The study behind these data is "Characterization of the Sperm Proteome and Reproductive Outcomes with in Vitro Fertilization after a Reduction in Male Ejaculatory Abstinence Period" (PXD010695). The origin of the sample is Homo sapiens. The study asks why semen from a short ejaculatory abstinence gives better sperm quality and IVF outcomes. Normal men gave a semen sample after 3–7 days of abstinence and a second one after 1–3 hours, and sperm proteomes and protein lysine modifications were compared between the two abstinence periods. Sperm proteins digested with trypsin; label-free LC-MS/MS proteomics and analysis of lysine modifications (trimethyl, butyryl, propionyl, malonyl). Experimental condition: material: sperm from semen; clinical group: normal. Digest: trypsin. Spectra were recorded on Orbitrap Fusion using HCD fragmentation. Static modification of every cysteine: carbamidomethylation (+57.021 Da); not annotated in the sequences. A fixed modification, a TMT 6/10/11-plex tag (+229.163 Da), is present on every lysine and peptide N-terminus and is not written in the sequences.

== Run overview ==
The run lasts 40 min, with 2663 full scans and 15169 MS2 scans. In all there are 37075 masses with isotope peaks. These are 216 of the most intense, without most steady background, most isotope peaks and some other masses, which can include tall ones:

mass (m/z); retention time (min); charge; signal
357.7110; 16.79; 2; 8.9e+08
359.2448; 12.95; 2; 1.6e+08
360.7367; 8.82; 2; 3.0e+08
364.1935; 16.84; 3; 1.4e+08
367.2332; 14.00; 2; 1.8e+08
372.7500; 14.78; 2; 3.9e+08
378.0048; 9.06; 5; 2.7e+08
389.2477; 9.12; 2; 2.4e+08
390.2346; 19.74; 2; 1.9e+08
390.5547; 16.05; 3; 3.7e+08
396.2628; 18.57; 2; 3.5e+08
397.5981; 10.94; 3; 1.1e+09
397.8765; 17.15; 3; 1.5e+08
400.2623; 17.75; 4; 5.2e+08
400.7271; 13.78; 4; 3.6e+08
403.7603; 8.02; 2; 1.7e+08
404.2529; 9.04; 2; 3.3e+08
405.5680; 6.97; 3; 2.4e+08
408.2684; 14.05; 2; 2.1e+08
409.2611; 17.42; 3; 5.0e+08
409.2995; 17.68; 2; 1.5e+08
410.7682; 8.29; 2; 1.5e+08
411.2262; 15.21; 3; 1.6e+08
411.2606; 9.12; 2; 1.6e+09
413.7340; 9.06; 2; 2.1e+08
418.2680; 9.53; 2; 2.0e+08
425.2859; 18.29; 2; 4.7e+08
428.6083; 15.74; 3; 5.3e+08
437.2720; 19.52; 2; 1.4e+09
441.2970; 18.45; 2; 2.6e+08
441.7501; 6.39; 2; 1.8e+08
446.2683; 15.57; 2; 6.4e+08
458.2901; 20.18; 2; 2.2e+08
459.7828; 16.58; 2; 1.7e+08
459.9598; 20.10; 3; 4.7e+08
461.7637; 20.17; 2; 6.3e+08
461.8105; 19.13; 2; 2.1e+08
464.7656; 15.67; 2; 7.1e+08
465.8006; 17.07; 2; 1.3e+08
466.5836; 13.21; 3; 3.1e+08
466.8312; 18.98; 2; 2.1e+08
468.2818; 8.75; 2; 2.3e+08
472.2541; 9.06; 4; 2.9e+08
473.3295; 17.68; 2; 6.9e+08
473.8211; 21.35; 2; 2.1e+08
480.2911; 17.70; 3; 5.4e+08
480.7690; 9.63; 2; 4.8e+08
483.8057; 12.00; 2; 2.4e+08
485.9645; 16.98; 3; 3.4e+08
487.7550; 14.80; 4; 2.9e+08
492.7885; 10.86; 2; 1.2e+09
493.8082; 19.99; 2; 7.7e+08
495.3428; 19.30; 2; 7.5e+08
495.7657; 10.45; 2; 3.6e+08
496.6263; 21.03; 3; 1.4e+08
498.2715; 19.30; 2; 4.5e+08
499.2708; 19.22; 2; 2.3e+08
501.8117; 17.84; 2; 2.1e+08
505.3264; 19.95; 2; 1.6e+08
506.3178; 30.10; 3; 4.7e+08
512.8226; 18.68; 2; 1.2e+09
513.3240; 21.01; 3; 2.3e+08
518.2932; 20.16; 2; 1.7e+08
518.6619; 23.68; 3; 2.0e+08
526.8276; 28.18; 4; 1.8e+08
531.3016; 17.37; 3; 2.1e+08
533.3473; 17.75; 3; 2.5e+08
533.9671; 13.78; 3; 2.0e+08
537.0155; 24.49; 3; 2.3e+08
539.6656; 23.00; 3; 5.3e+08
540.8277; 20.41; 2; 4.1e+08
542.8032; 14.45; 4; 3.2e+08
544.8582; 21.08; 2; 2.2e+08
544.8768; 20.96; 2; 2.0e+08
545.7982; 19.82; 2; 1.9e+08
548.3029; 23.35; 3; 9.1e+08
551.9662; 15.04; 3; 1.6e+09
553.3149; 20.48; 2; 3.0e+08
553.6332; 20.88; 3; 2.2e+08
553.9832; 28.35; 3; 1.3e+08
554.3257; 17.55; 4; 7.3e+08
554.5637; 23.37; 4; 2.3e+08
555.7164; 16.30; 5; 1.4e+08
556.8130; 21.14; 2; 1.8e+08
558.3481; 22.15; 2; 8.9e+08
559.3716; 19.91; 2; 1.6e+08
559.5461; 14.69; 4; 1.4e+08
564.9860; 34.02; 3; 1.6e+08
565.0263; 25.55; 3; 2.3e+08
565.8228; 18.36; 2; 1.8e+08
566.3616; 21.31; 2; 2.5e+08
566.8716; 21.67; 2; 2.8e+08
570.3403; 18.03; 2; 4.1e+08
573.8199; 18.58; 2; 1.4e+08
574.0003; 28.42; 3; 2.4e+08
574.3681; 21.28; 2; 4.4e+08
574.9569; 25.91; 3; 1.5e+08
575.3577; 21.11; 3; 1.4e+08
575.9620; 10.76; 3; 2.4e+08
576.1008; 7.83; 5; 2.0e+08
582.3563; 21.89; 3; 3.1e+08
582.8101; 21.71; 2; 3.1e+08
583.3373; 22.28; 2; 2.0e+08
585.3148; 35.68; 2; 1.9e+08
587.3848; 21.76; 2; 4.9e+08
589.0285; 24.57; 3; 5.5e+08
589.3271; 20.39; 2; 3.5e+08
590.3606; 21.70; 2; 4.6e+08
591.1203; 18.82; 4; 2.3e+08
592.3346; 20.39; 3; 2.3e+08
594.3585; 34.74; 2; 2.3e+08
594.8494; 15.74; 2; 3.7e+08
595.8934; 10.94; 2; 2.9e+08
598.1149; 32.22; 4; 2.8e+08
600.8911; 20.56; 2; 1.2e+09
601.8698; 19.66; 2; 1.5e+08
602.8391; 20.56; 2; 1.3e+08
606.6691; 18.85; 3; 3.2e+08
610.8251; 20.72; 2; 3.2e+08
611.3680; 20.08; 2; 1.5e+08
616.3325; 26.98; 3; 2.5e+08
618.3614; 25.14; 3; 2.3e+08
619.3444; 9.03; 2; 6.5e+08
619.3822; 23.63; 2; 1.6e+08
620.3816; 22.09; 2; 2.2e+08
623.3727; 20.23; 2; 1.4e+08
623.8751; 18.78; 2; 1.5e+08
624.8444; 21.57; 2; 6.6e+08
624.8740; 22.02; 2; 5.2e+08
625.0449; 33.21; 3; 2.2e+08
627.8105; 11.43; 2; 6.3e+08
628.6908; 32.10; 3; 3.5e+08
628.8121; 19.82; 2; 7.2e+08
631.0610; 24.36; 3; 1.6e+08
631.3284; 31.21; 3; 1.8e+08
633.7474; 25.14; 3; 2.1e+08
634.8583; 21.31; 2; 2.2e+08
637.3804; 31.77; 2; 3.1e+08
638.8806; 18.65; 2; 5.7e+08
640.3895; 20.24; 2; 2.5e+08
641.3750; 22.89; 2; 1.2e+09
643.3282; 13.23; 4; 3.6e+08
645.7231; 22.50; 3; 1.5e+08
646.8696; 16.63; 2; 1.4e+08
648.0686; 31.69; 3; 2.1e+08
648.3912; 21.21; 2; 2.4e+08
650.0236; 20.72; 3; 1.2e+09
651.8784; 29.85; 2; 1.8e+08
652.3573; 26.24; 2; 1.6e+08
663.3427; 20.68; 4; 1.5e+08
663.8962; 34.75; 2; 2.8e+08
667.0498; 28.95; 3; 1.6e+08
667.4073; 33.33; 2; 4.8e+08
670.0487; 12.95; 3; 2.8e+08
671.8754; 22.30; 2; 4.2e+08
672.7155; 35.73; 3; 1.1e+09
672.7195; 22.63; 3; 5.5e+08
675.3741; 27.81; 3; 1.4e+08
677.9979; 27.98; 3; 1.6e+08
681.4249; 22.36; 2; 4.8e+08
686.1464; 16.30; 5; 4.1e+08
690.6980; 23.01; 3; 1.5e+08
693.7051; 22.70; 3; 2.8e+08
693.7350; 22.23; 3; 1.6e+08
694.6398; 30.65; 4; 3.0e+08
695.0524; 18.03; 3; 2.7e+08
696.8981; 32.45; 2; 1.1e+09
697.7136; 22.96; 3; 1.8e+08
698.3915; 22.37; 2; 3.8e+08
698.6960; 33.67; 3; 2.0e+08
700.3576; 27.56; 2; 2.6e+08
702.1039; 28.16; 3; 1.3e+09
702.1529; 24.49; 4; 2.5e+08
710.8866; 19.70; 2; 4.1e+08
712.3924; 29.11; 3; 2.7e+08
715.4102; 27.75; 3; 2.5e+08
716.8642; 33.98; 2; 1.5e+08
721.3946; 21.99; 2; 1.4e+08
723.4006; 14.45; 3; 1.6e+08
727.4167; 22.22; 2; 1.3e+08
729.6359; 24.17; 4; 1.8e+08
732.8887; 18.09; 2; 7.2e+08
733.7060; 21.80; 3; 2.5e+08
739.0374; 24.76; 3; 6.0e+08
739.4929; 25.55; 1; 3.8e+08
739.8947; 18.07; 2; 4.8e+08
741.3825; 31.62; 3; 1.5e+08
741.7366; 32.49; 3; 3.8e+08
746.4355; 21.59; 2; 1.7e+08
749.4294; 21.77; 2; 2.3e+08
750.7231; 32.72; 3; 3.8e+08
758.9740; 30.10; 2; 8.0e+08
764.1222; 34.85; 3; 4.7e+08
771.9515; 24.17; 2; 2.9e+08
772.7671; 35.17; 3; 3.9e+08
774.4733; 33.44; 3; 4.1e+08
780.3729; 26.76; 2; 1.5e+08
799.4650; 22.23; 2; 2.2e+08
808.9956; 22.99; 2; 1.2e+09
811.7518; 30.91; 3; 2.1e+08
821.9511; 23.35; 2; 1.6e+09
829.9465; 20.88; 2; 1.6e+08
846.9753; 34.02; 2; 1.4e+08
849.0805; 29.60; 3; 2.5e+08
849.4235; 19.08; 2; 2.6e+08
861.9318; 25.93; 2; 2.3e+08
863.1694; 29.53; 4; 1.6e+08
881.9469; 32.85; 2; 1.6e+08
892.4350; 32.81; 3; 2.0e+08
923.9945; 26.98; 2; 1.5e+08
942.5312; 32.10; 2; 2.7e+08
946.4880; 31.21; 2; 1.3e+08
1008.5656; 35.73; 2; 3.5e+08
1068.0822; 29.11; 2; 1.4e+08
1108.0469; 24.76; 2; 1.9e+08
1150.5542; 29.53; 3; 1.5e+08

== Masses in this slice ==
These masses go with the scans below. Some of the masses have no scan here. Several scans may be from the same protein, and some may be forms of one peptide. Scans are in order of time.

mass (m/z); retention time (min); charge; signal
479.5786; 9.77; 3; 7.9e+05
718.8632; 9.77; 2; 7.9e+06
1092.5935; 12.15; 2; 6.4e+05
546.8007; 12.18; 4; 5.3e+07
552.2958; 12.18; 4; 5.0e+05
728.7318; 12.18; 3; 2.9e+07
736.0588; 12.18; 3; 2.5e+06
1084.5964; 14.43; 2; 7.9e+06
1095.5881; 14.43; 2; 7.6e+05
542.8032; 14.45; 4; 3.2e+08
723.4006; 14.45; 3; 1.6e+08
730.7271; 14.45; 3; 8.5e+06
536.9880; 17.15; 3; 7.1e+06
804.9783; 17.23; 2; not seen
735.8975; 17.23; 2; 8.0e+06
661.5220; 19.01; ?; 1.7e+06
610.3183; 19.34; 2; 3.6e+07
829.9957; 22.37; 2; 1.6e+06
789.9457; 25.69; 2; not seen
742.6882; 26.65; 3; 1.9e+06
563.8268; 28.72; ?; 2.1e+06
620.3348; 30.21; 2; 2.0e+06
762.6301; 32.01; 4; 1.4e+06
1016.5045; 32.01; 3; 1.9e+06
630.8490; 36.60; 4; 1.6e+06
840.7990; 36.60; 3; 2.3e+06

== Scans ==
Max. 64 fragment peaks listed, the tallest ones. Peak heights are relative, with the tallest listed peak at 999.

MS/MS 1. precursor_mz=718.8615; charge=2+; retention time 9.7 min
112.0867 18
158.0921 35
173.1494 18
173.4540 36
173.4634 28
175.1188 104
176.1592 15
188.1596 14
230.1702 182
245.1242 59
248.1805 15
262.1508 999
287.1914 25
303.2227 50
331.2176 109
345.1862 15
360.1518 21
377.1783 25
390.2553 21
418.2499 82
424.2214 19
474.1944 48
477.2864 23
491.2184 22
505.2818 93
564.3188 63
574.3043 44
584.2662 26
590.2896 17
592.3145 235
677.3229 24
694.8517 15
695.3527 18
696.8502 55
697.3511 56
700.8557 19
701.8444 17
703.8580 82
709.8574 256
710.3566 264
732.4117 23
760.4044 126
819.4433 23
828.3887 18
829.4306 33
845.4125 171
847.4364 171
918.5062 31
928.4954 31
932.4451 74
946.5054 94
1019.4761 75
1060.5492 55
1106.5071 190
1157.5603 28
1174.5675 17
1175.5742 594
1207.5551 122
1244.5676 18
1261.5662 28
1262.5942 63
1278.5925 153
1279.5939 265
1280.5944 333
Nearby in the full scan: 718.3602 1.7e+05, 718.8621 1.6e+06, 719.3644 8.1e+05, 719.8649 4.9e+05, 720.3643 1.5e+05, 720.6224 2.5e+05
What each peak is: 175.12: y1 +R | 262.15: y2 +S | 377.18: y3 +D | 491.22: y4 +N | 590.29: y5 +V | 677.32: y6 +S | 845.41: y8 +PA | 932.45: y9 +S | 1019.48: y10 +S | 1106.51: y11 +S | 331.22: b1 +T | 418.25: b2 +S | 505.28: b3 +S | 592.31: b4 +S | 760.40: b6 +PA | 847.44: b7 +S | 946.51: b8 +V | 1060.55: b9 +N | 1175.57: b10 +D | 158.09: y1-NH3 | 245.12: y2-NH3 | 360.15: y3-NH3 | 474.19: y4-NH3 | 828.39: y8-NH3 | 574.30: b4-H2O | 829.43: b7-H2O | 928.50: b8-H2O | 1157.56: b10-H2O | 303.22: a1 | 390.26: a2 | 477.29: a3 | 564.32: a4 | 732.41: a6 | 819.44: a7 | 918.51: a8 | 709.86: precursor-H2O²⁺ | 710.36: precursor-NH3²⁺ | 584.27: PASVND internal | 112.09: imm(R-NH3) | 230.17: tag ion
Best candidate: TSSSPASVNDSR
Match probability: 0.99
Close rivals: none in contention
Source protein: Speriolin (SPATC1, Q76KD6)

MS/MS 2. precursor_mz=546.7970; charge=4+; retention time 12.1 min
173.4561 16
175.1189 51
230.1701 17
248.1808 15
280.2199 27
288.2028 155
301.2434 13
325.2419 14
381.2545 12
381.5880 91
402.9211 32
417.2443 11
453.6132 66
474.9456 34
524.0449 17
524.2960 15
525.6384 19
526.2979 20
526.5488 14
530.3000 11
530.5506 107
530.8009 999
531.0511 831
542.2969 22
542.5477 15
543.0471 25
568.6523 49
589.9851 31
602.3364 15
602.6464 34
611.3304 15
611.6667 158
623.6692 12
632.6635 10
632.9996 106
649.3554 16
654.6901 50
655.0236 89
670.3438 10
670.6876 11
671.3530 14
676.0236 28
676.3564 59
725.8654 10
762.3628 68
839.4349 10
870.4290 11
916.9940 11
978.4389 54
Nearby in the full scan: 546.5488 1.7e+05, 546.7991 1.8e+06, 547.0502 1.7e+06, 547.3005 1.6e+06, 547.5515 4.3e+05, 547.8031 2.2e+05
What each peak is: 175.12: y1 +R | 288.20: y2 +I | 417.24: y3 +E | 762.36: y6 +SEE | 978.44: y8 +TD | 725.87: y10²⁺ +KD | 402.92: b4³⁺ | 474.95: b6³⁺ +TD | 589.99: b9³⁺ +SEE | 633.00: b10³⁺ +E | 670.69: b11³⁺ +I | 530.80: precursor-CH4SO⁴⁺ | 542.30: precursor-H2O⁴⁺ | 542.55: precursor-NH3⁴⁺ | 230.17: tag ion | 531.05: precursor-CH4SO⁴⁺ 13C
Best candidate: KM(+15.99)KDTDSEEEIR
Match probability: 0.90
Close rivals: none in contention
Source protein: Calmodulin-1 (CALM1, P0DP23)

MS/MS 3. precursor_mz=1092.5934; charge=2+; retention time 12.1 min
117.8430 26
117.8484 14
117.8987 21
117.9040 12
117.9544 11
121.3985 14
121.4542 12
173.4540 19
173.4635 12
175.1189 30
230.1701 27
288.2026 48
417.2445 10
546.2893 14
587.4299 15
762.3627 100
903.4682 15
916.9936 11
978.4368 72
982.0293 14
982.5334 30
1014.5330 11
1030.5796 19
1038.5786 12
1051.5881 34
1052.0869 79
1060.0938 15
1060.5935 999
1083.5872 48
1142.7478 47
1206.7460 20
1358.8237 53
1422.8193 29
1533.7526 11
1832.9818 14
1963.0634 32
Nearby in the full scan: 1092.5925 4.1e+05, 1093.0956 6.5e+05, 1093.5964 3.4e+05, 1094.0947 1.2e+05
The same neutral mass as scan 2, in a different charge state and at about the same time. Shared peaks include that scan's y1, y2, y3, y6 and y8.
What each peak is: 175.12: y1 +R | 288.20: y2 +I | 417.24: y3 +E | 546.29: y4 +E | 762.36: y6 +SE | 978.44: y8 +TD | 587.43: b1 +K | 1206.75: b4 +M(+15.99)KD | 1422.82: b6 +TD | 1533.75: y11-CH4SO | 1142.75: b4-CH4SO | 1358.82: b6-CH4SO | 1832.98: b10-CH4SO | 1060.59: precursor-CH4SO²⁺ | 1083.59: precursor-H2O²⁺ | 230.17: tag ion
Best candidate: KM(+15.99)KDTDSEEEIR
Match probability: 0.99
Close rivals: none in contention
Source protein: Calmodulin-1 (CALM1, P0DP23)

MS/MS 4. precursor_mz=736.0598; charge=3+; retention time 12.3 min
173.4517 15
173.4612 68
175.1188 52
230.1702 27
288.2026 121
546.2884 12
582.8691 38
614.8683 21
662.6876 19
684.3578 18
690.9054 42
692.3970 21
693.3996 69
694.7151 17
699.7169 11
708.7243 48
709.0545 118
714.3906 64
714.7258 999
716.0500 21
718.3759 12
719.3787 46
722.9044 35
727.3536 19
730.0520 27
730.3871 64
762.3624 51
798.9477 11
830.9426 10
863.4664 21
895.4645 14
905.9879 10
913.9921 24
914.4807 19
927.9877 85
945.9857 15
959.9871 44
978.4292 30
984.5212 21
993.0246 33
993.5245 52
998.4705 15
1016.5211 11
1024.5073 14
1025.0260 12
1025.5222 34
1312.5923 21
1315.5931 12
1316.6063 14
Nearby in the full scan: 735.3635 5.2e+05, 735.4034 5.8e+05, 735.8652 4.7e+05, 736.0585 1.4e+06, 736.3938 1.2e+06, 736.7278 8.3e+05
Compared with scan 3, this peptide measures about 21.99 Da heavier. Recurring here: that scan's y1, y2, y4, y6 and y8.
What each peak is: 175.12: y1 +R | 288.20: y2 +I | 546.29: y4 +EE | 762.36: y6 +SE | 978.43: y8 +TD | 614.87: b4²⁺ | 722.90: b6²⁺ +TD | 830.94: b8²⁺ +SE | 895.46: b9²⁺ +E | 959.99: b10²⁺ +E | 1016.52: b11²⁺ +I | 714.39: b6-NH3²⁺ | 714.73: precursor-CH4SO³⁺ | 730.05: precursor-H2O³⁺ | 730.39: precursor-NH3³⁺ | 230.17: tag ion
Best candidate: KM(+15.99)KDTDSEEEIR, carrying a sodium ion in place of a proton (+21.982 Da) at an undetermined site
Match probability: 0.90
Close rivals: none in contention
Source protein: Calmodulin-1 (CALM1, P0DP23)

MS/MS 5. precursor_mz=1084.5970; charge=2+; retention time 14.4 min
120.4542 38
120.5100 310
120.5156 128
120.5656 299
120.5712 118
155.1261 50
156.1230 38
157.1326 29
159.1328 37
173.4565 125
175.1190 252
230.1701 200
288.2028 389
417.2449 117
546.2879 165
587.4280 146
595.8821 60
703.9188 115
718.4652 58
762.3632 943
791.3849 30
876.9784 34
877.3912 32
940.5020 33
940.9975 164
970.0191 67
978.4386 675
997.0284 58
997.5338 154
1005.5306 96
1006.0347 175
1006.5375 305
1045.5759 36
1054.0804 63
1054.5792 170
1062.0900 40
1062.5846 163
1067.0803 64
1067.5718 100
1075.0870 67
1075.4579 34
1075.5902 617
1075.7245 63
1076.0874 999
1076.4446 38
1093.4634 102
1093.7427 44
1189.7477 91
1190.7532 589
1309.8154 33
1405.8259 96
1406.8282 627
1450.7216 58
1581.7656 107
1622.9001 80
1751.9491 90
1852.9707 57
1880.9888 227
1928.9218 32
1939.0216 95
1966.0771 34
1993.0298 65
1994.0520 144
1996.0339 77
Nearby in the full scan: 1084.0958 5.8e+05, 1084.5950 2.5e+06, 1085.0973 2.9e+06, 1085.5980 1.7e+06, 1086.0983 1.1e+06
Against scan 2, the neutral mass is about 15.98 Da lighter. The peaks in common include scan 2's y1, y2, y3, y6 and y8.
What each peak is: 175.12: y1 +R | 288.20: y2 +I | 417.24: y3 +E | 546.29: y4 +E | 762.36: y6 +SE | 877.39: y7 +D | 978.44: y8 +T | 1093.46: y9 +D | 1450.72: y10 +K | 1581.77: y11 +M | 791.38: y11²⁺ | 587.43: b1 +K | 718.47: b2 +M | 1075.72: b3 +K | 1190.75: b4 +D | 1406.83: b6 +TD | 703.92: b6²⁺ | 1622.90: b8 +SE | 1751.95: b9 +E | 1880.99: b10 +E | 941.00: b10²⁺ | 997.53: b11²⁺ +I | 1075.46: y9-H2O | 1076.44: y9-NH3 | 1075.59: precursor-H2O²⁺ | 1076.09: precursor-NH3²⁺ | 230.17: tag ion
Best candidate: KMKDTDSEEEIR
Match probability: 0.99
Close rivals: none in contention
Source protein: Calmodulin-1 (CALM1, P0DP23)

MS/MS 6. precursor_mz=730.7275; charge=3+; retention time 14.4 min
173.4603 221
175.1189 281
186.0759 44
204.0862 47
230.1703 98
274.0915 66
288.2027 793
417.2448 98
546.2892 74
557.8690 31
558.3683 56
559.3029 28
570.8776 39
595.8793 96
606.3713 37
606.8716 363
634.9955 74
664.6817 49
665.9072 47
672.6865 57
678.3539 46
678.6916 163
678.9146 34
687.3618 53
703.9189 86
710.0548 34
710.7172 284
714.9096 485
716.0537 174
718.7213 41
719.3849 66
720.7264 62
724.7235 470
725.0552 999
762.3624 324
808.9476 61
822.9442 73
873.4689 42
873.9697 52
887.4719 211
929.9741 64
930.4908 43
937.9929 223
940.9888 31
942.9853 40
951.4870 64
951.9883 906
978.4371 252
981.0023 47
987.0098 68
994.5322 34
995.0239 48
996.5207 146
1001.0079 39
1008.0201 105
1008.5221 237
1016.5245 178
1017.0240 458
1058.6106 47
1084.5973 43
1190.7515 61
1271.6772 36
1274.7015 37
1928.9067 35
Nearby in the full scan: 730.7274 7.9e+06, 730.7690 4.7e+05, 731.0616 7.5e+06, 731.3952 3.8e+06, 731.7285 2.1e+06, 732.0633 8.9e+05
Against scan 4, this peptide measures about 16.00 Da lighter. Recurring here: that scan's y1, y2, y4, y6 and y8. Shifted by that mass, divided by the ion's charge: scan 4's b4²⁺ to 606.87, b6²⁺ to 714.91, b8²⁺ to 822.94, b9²⁺ to 887.47, b10²⁺ to 951.99.
What each peak is: 175.12: y1 +R | 288.20: y2 +I | 417.24: y3 +E | 546.29: y4 +E | 762.36: y6 +SE | 978.44: y8 +TD | 606.87: b4²⁺ | 714.91: b6²⁺ +TD | 822.94: b8²⁺ +SE | 887.47: b9²⁺ +E | 951.99: b10²⁺ +E | 1008.52: b11²⁺ +I | 942.99: b10-H2O²⁺ | 724.72: precursor-H2O³⁺ | 725.06: precursor-NH3³⁺ | 230.17: tag ion
Best candidate: KMKDTDSEEEIR and a sodium ion in place of a proton (+21.982 Da), position not fixed by the fragments
Match probability: 0.90
Close rivals: none in contention
Source protein: Calmodulin-1 (CALM1, P0DP23)

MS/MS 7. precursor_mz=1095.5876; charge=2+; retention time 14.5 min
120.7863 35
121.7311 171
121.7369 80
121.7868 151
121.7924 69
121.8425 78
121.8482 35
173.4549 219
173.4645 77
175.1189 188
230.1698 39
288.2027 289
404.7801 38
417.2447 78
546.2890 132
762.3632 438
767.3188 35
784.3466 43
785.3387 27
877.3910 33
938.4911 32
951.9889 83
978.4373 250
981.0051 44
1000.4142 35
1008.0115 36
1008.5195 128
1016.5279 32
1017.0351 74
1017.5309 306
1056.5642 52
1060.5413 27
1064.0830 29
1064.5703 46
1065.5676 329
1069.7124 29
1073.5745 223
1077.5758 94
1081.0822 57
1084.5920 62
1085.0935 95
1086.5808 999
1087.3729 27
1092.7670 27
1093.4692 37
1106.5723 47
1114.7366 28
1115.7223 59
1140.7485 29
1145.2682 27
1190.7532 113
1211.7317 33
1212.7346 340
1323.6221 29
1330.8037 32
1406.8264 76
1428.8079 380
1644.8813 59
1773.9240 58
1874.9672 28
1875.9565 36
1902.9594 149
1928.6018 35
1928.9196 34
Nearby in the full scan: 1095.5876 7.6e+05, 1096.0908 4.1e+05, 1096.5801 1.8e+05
Same neutral mass as scan 6, at another charge and at about the same time. Shared peaks include scan 6's b10²⁺, y1, y2, y3, y4, y6 and y8.
What each peak is: 175.12: y1 +R | 288.20: y2 +I | 417.24: y3 +E | 546.29: y4 +E | 762.36: y6 +SE | 877.39: y7 +D | 978.44: y8 +T | 1212.73: b4 | 1428.81: b6 +TD | 1644.88: b8 +SE | 1773.92: b9 +E | 1902.96: b10 +E | 951.99: b10²⁺ | 1874.97: a10 | 1086.58: precursor-H2O²⁺ | 230.17: tag ion | 1875.96: a10 13C
Best candidate: KMKDTDSEEEIR and a sodium ion in place of a proton (+21.982 Da), position not fixed by the fragments
Match probability: 0.90
Close rivals: none in contention
Source protein: Calmodulin-1 (CALM1, P0DP23)

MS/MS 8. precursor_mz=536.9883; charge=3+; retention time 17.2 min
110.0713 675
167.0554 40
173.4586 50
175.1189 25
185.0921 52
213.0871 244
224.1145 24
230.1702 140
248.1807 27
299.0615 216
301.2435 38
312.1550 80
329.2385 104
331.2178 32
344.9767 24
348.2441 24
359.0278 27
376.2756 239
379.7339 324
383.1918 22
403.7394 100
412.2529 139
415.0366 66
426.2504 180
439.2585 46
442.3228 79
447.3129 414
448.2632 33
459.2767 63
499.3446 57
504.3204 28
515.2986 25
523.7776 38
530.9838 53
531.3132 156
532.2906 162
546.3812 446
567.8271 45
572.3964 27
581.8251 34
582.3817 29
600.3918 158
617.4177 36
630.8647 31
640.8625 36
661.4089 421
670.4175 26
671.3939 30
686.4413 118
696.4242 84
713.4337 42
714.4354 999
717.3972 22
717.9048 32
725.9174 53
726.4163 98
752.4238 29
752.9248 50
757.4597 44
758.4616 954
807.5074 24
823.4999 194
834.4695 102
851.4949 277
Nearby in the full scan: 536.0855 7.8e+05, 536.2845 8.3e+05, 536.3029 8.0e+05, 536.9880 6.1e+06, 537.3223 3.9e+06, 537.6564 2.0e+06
What each peak is: 376.28: y1 +K | 447.31: y2 +A | 546.38: y3 +V | 661.41: y4 +D | 758.46: y5 +P | 379.73: y5²⁺ | 448.26: y6²⁺ +H | 640.86: y10²⁺ | 329.24: b1 +V | 442.32: b2 +L | 499.34: b3 +G | 600.39: b4 +T | 714.44: b5 +N | 851.49: b6 +H | 426.25: b6²⁺ | 532.29: b8²⁺ +PD | 581.83: b9²⁺ +V | 439.26: y6-H2O²⁺ | 582.38: b4-H2O | 696.42: b5-H2O | 834.47: b6-NH3 | 523.78: b8-NH3²⁺ | 301.24: a1 | 572.40: a4 | 686.44: a5 | 823.50: a6 | 530.98: precursor-H2O³⁺ | 531.31: precursor-NH3³⁺ | 185.09: PD-CO internal | 213.09: PD internal | 312.16: PDV internal | 383.19: PDVA internal | 110.07: imm(H) | 230.17: tag ion
Best candidate: VLGTNHPDVAK
Match probability: 0.99
Close rivals: none in contention
Source protein: Kinesin light chain 4 (KLC4, Q9NSK0)

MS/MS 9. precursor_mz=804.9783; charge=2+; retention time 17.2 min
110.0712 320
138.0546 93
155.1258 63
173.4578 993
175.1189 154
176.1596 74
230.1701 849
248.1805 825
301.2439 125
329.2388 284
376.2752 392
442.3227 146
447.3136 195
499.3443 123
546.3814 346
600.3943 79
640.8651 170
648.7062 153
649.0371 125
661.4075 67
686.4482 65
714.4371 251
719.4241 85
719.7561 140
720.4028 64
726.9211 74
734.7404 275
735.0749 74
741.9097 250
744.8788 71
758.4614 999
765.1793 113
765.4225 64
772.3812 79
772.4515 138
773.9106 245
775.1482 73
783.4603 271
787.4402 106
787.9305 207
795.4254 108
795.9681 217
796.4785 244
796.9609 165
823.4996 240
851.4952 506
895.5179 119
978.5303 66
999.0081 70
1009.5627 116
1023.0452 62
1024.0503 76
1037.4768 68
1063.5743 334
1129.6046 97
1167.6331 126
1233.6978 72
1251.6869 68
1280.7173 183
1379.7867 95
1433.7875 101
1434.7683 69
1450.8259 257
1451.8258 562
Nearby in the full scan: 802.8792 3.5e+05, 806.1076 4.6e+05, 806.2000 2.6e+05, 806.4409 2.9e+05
The same neutral mass as scan 8, at another charge and at about the same time. The peaks in common include that scan's b5, b6, y1, y2, y3, y4, y5 and y10²⁺.
What each peak is: 376.28: y1 +K | 447.31: y2 +A | 546.38: y3 +V | 661.41: y4 +D | 758.46: y5 +P | 895.52: y6 +H | 1009.56: y7 +N | 1167.63: y9 +GT | 1280.72: y10 +L | 640.87: y10²⁺ | 329.24: b1 +V | 442.32: b2 +L | 499.34: b3 +G | 600.39: b4 +T | 714.44: b5 +N | 851.50: b6 +H | 1063.57: b8 +PD | 301.24: a1 | 823.50: a6 | 795.97: precursor-H2O²⁺ | 110.07: imm(H) | 230.17: tag ion
Best candidate: VLGTNHPDVAK
Match probability: 0.99
Close rivals: none in contention
Source protein: Kinesin light chain 4 (KLC4, Q9NSK0)

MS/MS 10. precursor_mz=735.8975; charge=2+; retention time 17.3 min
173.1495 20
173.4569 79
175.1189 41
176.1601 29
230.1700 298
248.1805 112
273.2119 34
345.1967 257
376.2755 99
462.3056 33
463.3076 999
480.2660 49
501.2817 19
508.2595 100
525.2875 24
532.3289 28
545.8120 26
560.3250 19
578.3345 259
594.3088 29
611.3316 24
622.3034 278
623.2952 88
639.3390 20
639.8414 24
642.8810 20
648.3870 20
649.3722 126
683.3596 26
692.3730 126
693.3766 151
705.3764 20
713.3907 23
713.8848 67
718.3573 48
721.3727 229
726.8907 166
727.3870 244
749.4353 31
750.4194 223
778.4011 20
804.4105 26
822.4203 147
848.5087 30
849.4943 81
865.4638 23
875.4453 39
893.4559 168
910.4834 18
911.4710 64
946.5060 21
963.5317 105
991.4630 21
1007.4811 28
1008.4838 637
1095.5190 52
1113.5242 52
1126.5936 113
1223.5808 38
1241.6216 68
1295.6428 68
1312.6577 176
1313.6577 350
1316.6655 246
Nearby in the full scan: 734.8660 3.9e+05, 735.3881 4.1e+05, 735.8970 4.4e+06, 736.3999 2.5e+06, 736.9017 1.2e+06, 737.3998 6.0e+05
What each peak is: 376.28: y1 +K | 463.31: y2 +S | 578.33: y3 +N(+0.98) | 649.37: y4 +A | 750.42: y5 +T | 849.49: y6 +V | 963.53: y7 +N | 1126.59: y8 +Y | 345.20: b1 +D | 508.26: b2 +Y | 622.30: b3 +N | 721.37: b4 +V | 822.42: b5 +T | 893.46: b6 +A | 1008.48: b7 +N(+0.98) | 1095.52: b8 +S | 560.33: y3-H2O | 946.51: y7-NH3 | 804.41: b5-H2O | 875.45: b6-H2O | 991.46: b7-NH3 | 480.27: a2 | 594.31: a3 | 693.38: a4 | 865.46: a6 | 726.89: precursor-H2O²⁺ | 727.39: precursor-NH3²⁺ | 230.17: tag ion
Best candidate: DYNVTAN(+0.98)SK
Match probability: 0.99
Close rivals: none in contention
Source protein: L-lactate dehydrogenase A chain (LDHA, P00338)

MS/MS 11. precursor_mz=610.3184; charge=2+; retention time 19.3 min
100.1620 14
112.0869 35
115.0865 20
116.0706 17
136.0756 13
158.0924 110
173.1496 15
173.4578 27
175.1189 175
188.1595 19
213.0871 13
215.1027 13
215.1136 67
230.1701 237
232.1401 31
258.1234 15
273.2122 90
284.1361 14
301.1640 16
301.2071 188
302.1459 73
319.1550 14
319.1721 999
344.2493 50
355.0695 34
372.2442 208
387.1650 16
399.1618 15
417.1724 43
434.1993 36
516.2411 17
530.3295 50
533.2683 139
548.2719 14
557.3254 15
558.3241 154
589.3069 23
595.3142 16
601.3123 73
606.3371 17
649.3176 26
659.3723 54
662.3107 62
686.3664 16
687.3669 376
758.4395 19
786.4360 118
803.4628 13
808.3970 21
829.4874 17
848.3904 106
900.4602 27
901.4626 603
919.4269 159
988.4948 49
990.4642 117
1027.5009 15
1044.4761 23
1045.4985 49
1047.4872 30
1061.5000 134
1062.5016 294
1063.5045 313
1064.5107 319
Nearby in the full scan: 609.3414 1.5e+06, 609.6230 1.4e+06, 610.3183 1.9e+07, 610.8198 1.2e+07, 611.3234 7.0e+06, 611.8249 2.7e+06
What each peak is: 175.12: y1 +R | 232.14: y2 +G | 319.17: y3 +S | 434.20: y4 +D | 533.27: y5 +V | 662.31: y6 +E | 848.39: y7 +W | 919.43: y8 +A | 301.21: b1 +A | 372.24: b2 +A | 558.32: b3 +W | 687.37: b4 +E | 786.44: b5 +V | 901.46: b6 +D | 988.49: b7 +S | 158.09: y1-NH3 | 215.11: y2-NH3 | 301.16: y3-H2O | 302.15: y3-NH3 | 417.17: y4-NH3 | 516.24: y5-NH3 | 1027.50: b8-H2O | 273.21: a1 | 344.25: a2 | 530.33: a3 | 659.37: a4 | 758.44: a5 | 601.31: precursor-H2O²⁺ | 215.10: VD internal | 258.12: AW internal | 387.17: AWE internal | 112.09: imm(R-NH3) | 230.17: tag ion
Best candidate: AAWEVDSGR
Match probability: 0.99
Close rivals: none in contention
Source protein: Medium-chain specific acyl-CoA dehydrogenase, mitochondrial (ACADM, P11310)

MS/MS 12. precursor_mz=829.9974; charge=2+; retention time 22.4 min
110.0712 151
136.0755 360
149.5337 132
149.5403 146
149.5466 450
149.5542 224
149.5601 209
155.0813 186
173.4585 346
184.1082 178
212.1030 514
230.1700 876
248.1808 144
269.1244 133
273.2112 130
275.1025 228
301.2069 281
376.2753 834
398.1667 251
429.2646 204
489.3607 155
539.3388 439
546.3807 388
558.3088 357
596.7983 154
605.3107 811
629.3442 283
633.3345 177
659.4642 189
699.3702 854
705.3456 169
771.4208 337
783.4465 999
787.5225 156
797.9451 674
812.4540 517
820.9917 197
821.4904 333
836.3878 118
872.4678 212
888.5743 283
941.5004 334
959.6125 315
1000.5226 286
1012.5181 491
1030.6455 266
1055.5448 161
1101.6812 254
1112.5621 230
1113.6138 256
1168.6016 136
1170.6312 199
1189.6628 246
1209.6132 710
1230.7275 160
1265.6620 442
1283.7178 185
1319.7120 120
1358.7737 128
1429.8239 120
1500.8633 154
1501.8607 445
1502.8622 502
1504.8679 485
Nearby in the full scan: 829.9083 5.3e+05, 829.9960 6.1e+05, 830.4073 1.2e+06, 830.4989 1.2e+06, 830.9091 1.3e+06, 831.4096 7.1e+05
What each peak is: 376.28: y1 +K | 489.36: y2 +L | 546.38: y3 +G | 659.46: y4 +L | 787.52: y5 +Q | 888.57: y6 +T | 959.61: y7 +A | 1030.65: y8 +A | 1101.68: y9 +A | 1230.73: y10 +E | 1358.77: y11 +Q | 301.21: b1 +A | 429.26: b2 +Q | 558.31: b3 +E | 629.34: b4 +A | 771.42: b6 +AA | 872.47: b7 +T | 1000.52: b8 +Q | 1113.61: b9 +L | 1170.63: b10 +G | 1283.72: b11 +L | 273.21: a1 | 820.99: precursor-H2O²⁺ | 821.49: precursor-NH3²⁺ | 230.17: tag ion
Best candidate: AQEAAATQLGLK
Match probability: 0.99
Close rivals: none in contention
Source protein: Protoporphyrinogen oxidase (PPOX, P50336)

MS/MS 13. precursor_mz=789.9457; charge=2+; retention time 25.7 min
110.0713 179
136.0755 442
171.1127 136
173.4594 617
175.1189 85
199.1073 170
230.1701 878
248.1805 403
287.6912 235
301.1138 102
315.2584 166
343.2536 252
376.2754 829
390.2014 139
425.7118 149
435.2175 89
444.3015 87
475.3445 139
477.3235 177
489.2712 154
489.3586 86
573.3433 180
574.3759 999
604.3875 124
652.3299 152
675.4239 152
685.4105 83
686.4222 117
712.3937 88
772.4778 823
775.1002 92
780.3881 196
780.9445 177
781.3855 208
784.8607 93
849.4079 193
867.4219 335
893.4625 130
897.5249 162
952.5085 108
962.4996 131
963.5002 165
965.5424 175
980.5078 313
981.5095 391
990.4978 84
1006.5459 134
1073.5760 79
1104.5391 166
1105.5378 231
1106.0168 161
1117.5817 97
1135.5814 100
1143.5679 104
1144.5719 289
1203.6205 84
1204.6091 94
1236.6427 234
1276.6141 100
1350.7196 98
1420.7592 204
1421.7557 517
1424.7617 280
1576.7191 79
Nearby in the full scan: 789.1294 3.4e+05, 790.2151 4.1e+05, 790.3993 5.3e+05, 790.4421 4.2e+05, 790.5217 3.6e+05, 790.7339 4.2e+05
What each peak is: 376.28: y1 +K | 475.34: y2 +V | 604.39: y3 +E | 893.46: y5 +CE | 1006.55: y6 +L | 1135.58: y7 +E | 1236.64: y8 +T | 343.25: b1 +L | 444.30: b2 +T | 573.34: b3 +E | 686.42: b4 +L | 1104.54: b7 +CEE | 1203.62: b8 +V | 1117.58: y7-H2O | 315.26: a1 | 780.94: precursor-H2O²⁺ | 230.17: tag ion
Best candidate: LTELCEEVK
Match probability: 0.99
Close rivals: none in contention
Source protein: Protein FAM135A (FAM135A, Q9P2D6)

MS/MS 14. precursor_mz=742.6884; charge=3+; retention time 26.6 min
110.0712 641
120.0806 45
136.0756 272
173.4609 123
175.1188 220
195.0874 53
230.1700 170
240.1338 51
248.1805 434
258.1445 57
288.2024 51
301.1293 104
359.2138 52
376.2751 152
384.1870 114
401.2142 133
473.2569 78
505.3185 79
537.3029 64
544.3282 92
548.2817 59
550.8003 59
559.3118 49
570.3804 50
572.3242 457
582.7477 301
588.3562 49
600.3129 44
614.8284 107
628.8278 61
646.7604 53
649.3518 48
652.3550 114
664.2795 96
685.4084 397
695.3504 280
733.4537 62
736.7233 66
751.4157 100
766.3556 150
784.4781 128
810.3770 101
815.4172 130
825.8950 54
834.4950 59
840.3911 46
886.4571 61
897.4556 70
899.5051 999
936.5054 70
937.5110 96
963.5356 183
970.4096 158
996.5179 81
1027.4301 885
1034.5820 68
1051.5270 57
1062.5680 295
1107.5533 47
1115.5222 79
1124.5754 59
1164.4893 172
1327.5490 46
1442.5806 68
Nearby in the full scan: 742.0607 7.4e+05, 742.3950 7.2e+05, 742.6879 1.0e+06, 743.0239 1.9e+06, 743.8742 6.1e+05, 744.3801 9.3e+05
What each peak is: 175.12: y1 +R | 401.21: y3 +PE | 548.28: y4 +F | 695.35: y5 +F | 810.38: y6 +D | 970.41: y7 +C | 1027.43: y8 +G | 1164.49: y9 +H | 582.75: y9²⁺ | 1327.55: y10 +Y | 664.28: y10²⁺ | 1442.58: y11 +D | 359.21: b1 +E | 473.26: b3 +GG | 572.32: b4 +V | 685.41: b5 +I | 784.48: b6 +V | 899.51: b7 +D | 1062.57: b8 +Y | 600.31: b9²⁺ +H | 628.83: b10²⁺ +G | 766.36: b12²⁺ +CD | 384.19: y3-NH3 | 544.33: a4 | 195.09: HG internal | 301.13: YH internal | 110.07: imm(H) | 120.08: imm(F) | 136.08: imm(Y) | 230.17: tag ion
Best candidate: EGGVIVDYHGCDFFPER
Match probability: 0.99
Close rivals: none in contention
Source protein: Adenylate kinase isoenzyme 6 (AK6, Q9Y3D8)

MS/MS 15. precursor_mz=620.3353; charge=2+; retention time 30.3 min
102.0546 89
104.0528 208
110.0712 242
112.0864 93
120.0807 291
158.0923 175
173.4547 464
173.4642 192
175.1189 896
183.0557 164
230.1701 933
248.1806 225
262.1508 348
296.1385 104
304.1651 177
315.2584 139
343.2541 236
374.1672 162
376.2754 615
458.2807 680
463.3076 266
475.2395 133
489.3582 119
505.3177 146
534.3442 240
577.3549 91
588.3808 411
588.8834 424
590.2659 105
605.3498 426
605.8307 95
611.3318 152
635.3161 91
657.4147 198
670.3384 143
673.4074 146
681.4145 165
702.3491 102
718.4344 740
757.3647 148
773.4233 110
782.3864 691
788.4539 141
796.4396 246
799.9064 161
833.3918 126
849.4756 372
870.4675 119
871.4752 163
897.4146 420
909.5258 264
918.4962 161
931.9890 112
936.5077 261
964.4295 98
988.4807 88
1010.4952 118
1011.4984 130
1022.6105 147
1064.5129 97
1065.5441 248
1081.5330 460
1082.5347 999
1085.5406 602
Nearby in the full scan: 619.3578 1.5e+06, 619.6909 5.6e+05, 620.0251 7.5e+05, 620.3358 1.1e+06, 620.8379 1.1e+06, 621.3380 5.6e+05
What each peak is: 175.12: y1 +R | 304.17: y2 +E | 635.32: y5 +LMS | 782.39: y6 +F | 897.41: y7 +D | 343.25: b1 +I | 458.28: b2 +D | 605.35: b3 +F | 718.43: b4 +L | 849.48: b5 +M | 936.51: b6 +S | 1065.54: b7 +E | 158.09: y1-NH3 | 374.17: y3-NH3 | 918.50: b6-H2O | 315.26: a1 | 577.35: a3 | 611.33: precursor-H2O²⁺ | 102.05: imm(E) | 104.05: imm(M) | 112.09: imm(R-NH3) | 120.08: imm(F) | 230.17: tag ion
Best candidate: IDFLMSER
Match probability: 0.99
Close rivals: none in contention
Source protein: Protein FAM135A (FAM135A, Q9P2D6)

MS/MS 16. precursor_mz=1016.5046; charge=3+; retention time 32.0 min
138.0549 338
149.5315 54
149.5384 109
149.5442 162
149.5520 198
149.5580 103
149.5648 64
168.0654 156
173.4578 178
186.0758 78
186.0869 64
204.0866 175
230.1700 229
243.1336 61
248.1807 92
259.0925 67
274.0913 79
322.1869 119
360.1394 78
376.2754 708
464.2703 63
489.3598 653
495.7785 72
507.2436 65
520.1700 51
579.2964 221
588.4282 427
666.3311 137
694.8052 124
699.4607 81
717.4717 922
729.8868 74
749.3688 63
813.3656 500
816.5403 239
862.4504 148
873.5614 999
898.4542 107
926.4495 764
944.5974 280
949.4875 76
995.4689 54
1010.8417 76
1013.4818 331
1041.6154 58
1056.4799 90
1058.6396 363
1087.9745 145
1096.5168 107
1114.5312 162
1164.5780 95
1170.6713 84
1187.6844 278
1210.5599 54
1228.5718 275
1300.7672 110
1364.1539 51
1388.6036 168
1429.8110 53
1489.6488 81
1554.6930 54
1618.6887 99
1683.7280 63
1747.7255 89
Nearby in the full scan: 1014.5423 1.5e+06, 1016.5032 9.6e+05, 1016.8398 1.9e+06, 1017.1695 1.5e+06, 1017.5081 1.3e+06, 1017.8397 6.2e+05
What each peak is: 376.28: y1 +K | 489.36: y2 +L | 588.43: y3 +V | 717.47: y4 +E | 816.54: y5 +V | 873.56: y6 +G | 944.60: y7 +A | 1058.64: y8 +N | 1187.68: y9 +E | 1300.77: y10 +L | 1429.81: y11 +E | 464.27: b2 +SF | 579.30: b3 +D | 666.33: b4 +S | 813.37: b5 +M(+15.99) | 926.45: b6 +I | 1013.48: b7 +S | 1114.53: b8 +T | 1228.57: b9 +N | 1388.60: b10 +C | 1489.65: b11 +T | 1618.69: b12 +E | 1747.73: b13 +E | 699.46: y4-H2O | 1041.62: y8-NH3 | 749.37: b5-CH4SO | 862.45: b6-CH4SO | 949.49: b7-CH4SO | 995.47: b7-H2O | 1096.52: b8-H2O | 1164.58: b9-CH4SO | 1210.56: b9-H2O | 1554.69: b12-CH4SO | 1683.73: b13-CH4SO | 898.45: a6 | 186.09: NA internal | 243.13: EL internal | 259.09: EE internal | 360.14: TEE internal | 520.17: CTEE internal | 230.17: tag ion
Best candidate: SFDSM(+15.99)ISTNCTEELENAGVEVLK
Match probability: 0.99
Close rivals: none in contention
Source protein: Glutathione reductase, mitochondrial (GSR, P00390)

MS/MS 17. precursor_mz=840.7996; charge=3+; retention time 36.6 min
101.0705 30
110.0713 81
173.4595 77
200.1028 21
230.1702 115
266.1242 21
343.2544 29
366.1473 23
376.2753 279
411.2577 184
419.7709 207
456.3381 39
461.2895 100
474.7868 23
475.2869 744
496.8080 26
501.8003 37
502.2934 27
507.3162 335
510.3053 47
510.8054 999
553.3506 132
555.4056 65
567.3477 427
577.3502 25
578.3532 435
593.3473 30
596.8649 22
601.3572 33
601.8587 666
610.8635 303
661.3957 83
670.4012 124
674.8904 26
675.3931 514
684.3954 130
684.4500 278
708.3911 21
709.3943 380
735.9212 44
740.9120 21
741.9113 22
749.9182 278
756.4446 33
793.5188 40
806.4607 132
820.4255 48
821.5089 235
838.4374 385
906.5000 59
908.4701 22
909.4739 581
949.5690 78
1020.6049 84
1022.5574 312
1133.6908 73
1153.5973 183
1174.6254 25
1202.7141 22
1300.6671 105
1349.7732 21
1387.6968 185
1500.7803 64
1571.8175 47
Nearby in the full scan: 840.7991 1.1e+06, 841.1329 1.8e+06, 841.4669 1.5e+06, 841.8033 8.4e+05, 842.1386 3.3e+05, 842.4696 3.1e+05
What each peak is: 376.28: y1 +K | 507.32: y2 +M | 578.35: y3 +A | 709.39: y4 +M | 838.44: y5 +E | 909.47: y6 +A | 1022.56: y7 +L | 1153.60: y8 +M | 1300.67: y9 +F | 1387.70: y10 +S | 1500.78: y11 +I | 1571.82: y12 +A | 343.25: b1 +L | 456.34: b2 +L | 555.41: b3 +V | 684.45: b4 +E | 821.51: b5 +H | 411.26: b5²⁺ | 949.57: b6 +Q | 475.29: b6²⁺ | 1020.60: b7 +A | 510.81: b7²⁺ | 1133.69: b8 +I | 567.35: b8²⁺ | 610.86: b9²⁺ +S | 684.40: b10²⁺ +F | 749.92: b11²⁺ +M | 806.46: b12²⁺ +L | 906.50: b14²⁺ +AE | 820.43: y5-H2O | 501.80: b7-H2O²⁺ | 502.29: b7-NH3²⁺ | 1202.71: b9-H2O | 601.86: b9-H2O²⁺ | 1349.77: b10-H2O | 675.39: b10-H2O²⁺ | 740.91: b11-H2O²⁺ | 793.52: a5 | 200.10: QA internal | 266.12: HQ internal | 366.15: SFM internal | 101.07: imm(Q) | 110.07: imm(H) | 230.17: tag ion
Best candidate: LLVEHQAISFMLAEMAMK
Match probability: 0.99
Close rivals: none in contention
Source protein: Medium-chain specific acyl-CoA dehydrogenase, mitochondrial (ACADM, P11310)

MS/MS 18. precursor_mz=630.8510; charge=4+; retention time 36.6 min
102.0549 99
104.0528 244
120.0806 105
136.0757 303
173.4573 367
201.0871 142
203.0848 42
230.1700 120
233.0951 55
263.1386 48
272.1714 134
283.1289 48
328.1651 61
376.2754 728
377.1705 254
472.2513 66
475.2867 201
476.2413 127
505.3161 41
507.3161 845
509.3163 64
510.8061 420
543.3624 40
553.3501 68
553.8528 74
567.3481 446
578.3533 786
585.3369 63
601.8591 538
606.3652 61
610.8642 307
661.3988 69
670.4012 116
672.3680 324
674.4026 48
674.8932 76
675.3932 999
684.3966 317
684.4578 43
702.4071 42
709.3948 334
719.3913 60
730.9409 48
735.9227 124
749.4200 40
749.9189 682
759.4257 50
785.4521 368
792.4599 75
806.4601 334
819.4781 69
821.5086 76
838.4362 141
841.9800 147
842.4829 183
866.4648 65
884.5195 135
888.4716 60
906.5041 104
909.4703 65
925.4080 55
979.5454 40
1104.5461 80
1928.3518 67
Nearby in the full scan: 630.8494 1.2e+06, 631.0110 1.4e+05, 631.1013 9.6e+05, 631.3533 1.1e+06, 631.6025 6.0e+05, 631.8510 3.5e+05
Same neutral mass as scan 17, at another charge and at about the same time. Shared peaks include that scan's b12²⁺, b14²⁺, y1, y2, y3, y4, y5 and y6.
What each peak is: 376.28: y1 +K | 507.32: y2 +M | 578.35: y3 +A | 709.39: y4 +M | 838.44: y5 +E | 909.47: y6 +A | 821.51: b5 | 475.29: b6²⁺ +Q | 510.81: b7²⁺ +A | 567.35: b8²⁺ +I | 610.86: b9²⁺ +S | 684.40: b10²⁺ +F | 749.92: b11²⁺ +M | 806.46: b12²⁺ +L | 841.98: b13²⁺ +A | 906.50: b14²⁺ +E | 601.86: b9-H2O²⁺ | 675.39: b10-H2O²⁺ | 201.09: AE internal | 203.08: MA internal | 102.05: imm(E) | 104.05: imm(M) | 120.08: imm(F) | 230.17: tag ion | 842.48: b13²⁺ 13C
Best candidate: LLVEHQAISFMLAEMAMK
Match probability: 0.99
Close rivals: none in contention
Source protein: Medium-chain specific acyl-CoA dehydrogenase, mitochondrial (ACADM, P11310)
Another precursor seems to contribute: LLDMGETDLMLAALR/3 at m/z 631.01, with 543.36: y5 | 674.40: y6 | 702.41: b4 | 759.43: b5 | 888.47: b6 | 1104.55: b8

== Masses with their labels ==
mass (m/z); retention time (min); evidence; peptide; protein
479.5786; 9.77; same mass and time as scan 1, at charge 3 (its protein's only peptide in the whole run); TSSSPASVNDSR; SPATC1 (rests on one peptide)
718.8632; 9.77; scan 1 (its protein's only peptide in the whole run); TSSSPASVNDSR; SPATC1 (rests on one peptide)
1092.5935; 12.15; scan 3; KM(+15.99)KDTDSEEEIR; CALM1
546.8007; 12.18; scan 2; KM(+15.99)KDTDSEEEIR; CALM1
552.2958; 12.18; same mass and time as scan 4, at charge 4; KM(+15.99)KDTDSEEEIR with a sodium ion in place of a proton (+21.982 Da); the site is not settled; CALM1
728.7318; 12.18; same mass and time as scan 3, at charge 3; KM(+15.99)KDTDSEEEIR; CALM1
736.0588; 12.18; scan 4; KM(+15.99)KDTDSEEEIR and a sodium ion in place of a proton (+21.982 Da), position not fixed by the fragments; CALM1
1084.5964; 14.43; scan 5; KMKDTDSEEEIR; CALM1
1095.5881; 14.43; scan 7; KMKDTDSEEEIR with a sodium ion in place of a proton (+21.982 Da) (unlocalised); CALM1
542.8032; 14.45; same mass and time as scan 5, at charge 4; KMKDTDSEEEIR; CALM1
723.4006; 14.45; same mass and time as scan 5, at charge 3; KMKDTDSEEEIR; CALM1
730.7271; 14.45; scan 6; KMKDTDSEEEIR with a sodium ion in place of a proton (+21.982 Da); the site is not settled; CALM1
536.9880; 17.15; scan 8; VLGTNHPDVAK; KLC4
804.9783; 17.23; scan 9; VLGTNHPDVAK; KLC4
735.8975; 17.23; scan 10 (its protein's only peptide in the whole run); DYNVTAN(+0.98)SK; LDHA (rests on one peptide)
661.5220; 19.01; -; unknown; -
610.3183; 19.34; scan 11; AAWEVDSGR; ACADM
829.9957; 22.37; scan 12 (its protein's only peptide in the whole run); AQEAAATQLGLK; PPOX (rests on one peptide)
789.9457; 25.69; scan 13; LTELCEEVK; FAM135A
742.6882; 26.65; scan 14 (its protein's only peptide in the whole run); EGGVIVDYHGCDFFPER; AK6 (rests on one peptide)
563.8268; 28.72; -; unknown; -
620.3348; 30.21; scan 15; IDFLMSER; FAM135A
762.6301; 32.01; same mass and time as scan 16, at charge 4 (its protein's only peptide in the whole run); SFDSM(+15.99)ISTNCTEELENAGVEVLK; GSR (rests on one peptide)
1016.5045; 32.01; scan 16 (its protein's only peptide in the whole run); SFDSM(+15.99)ISTNCTEELENAGVEVLK; GSR (rests on one peptide)
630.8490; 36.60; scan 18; LLVEHQAISFMLAEMAMK; ACADM
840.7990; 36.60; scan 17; LLVEHQAISFMLAEMAMK; ACADM

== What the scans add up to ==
- Scans 11, 17 and 18: 2 peptides of Medium-chain specific acyl-CoA dehydrogenase, mitochondrial (ACADM, P11310). These scans cover residues 312-329 and 340-348 of its 421 residues.
- Scans 13 and 15: 2 peptides of Protein FAM135A (FAM135A, Q9P2D6). These scans cover residues 283-291 and 1280-1287 of its 1515 residues.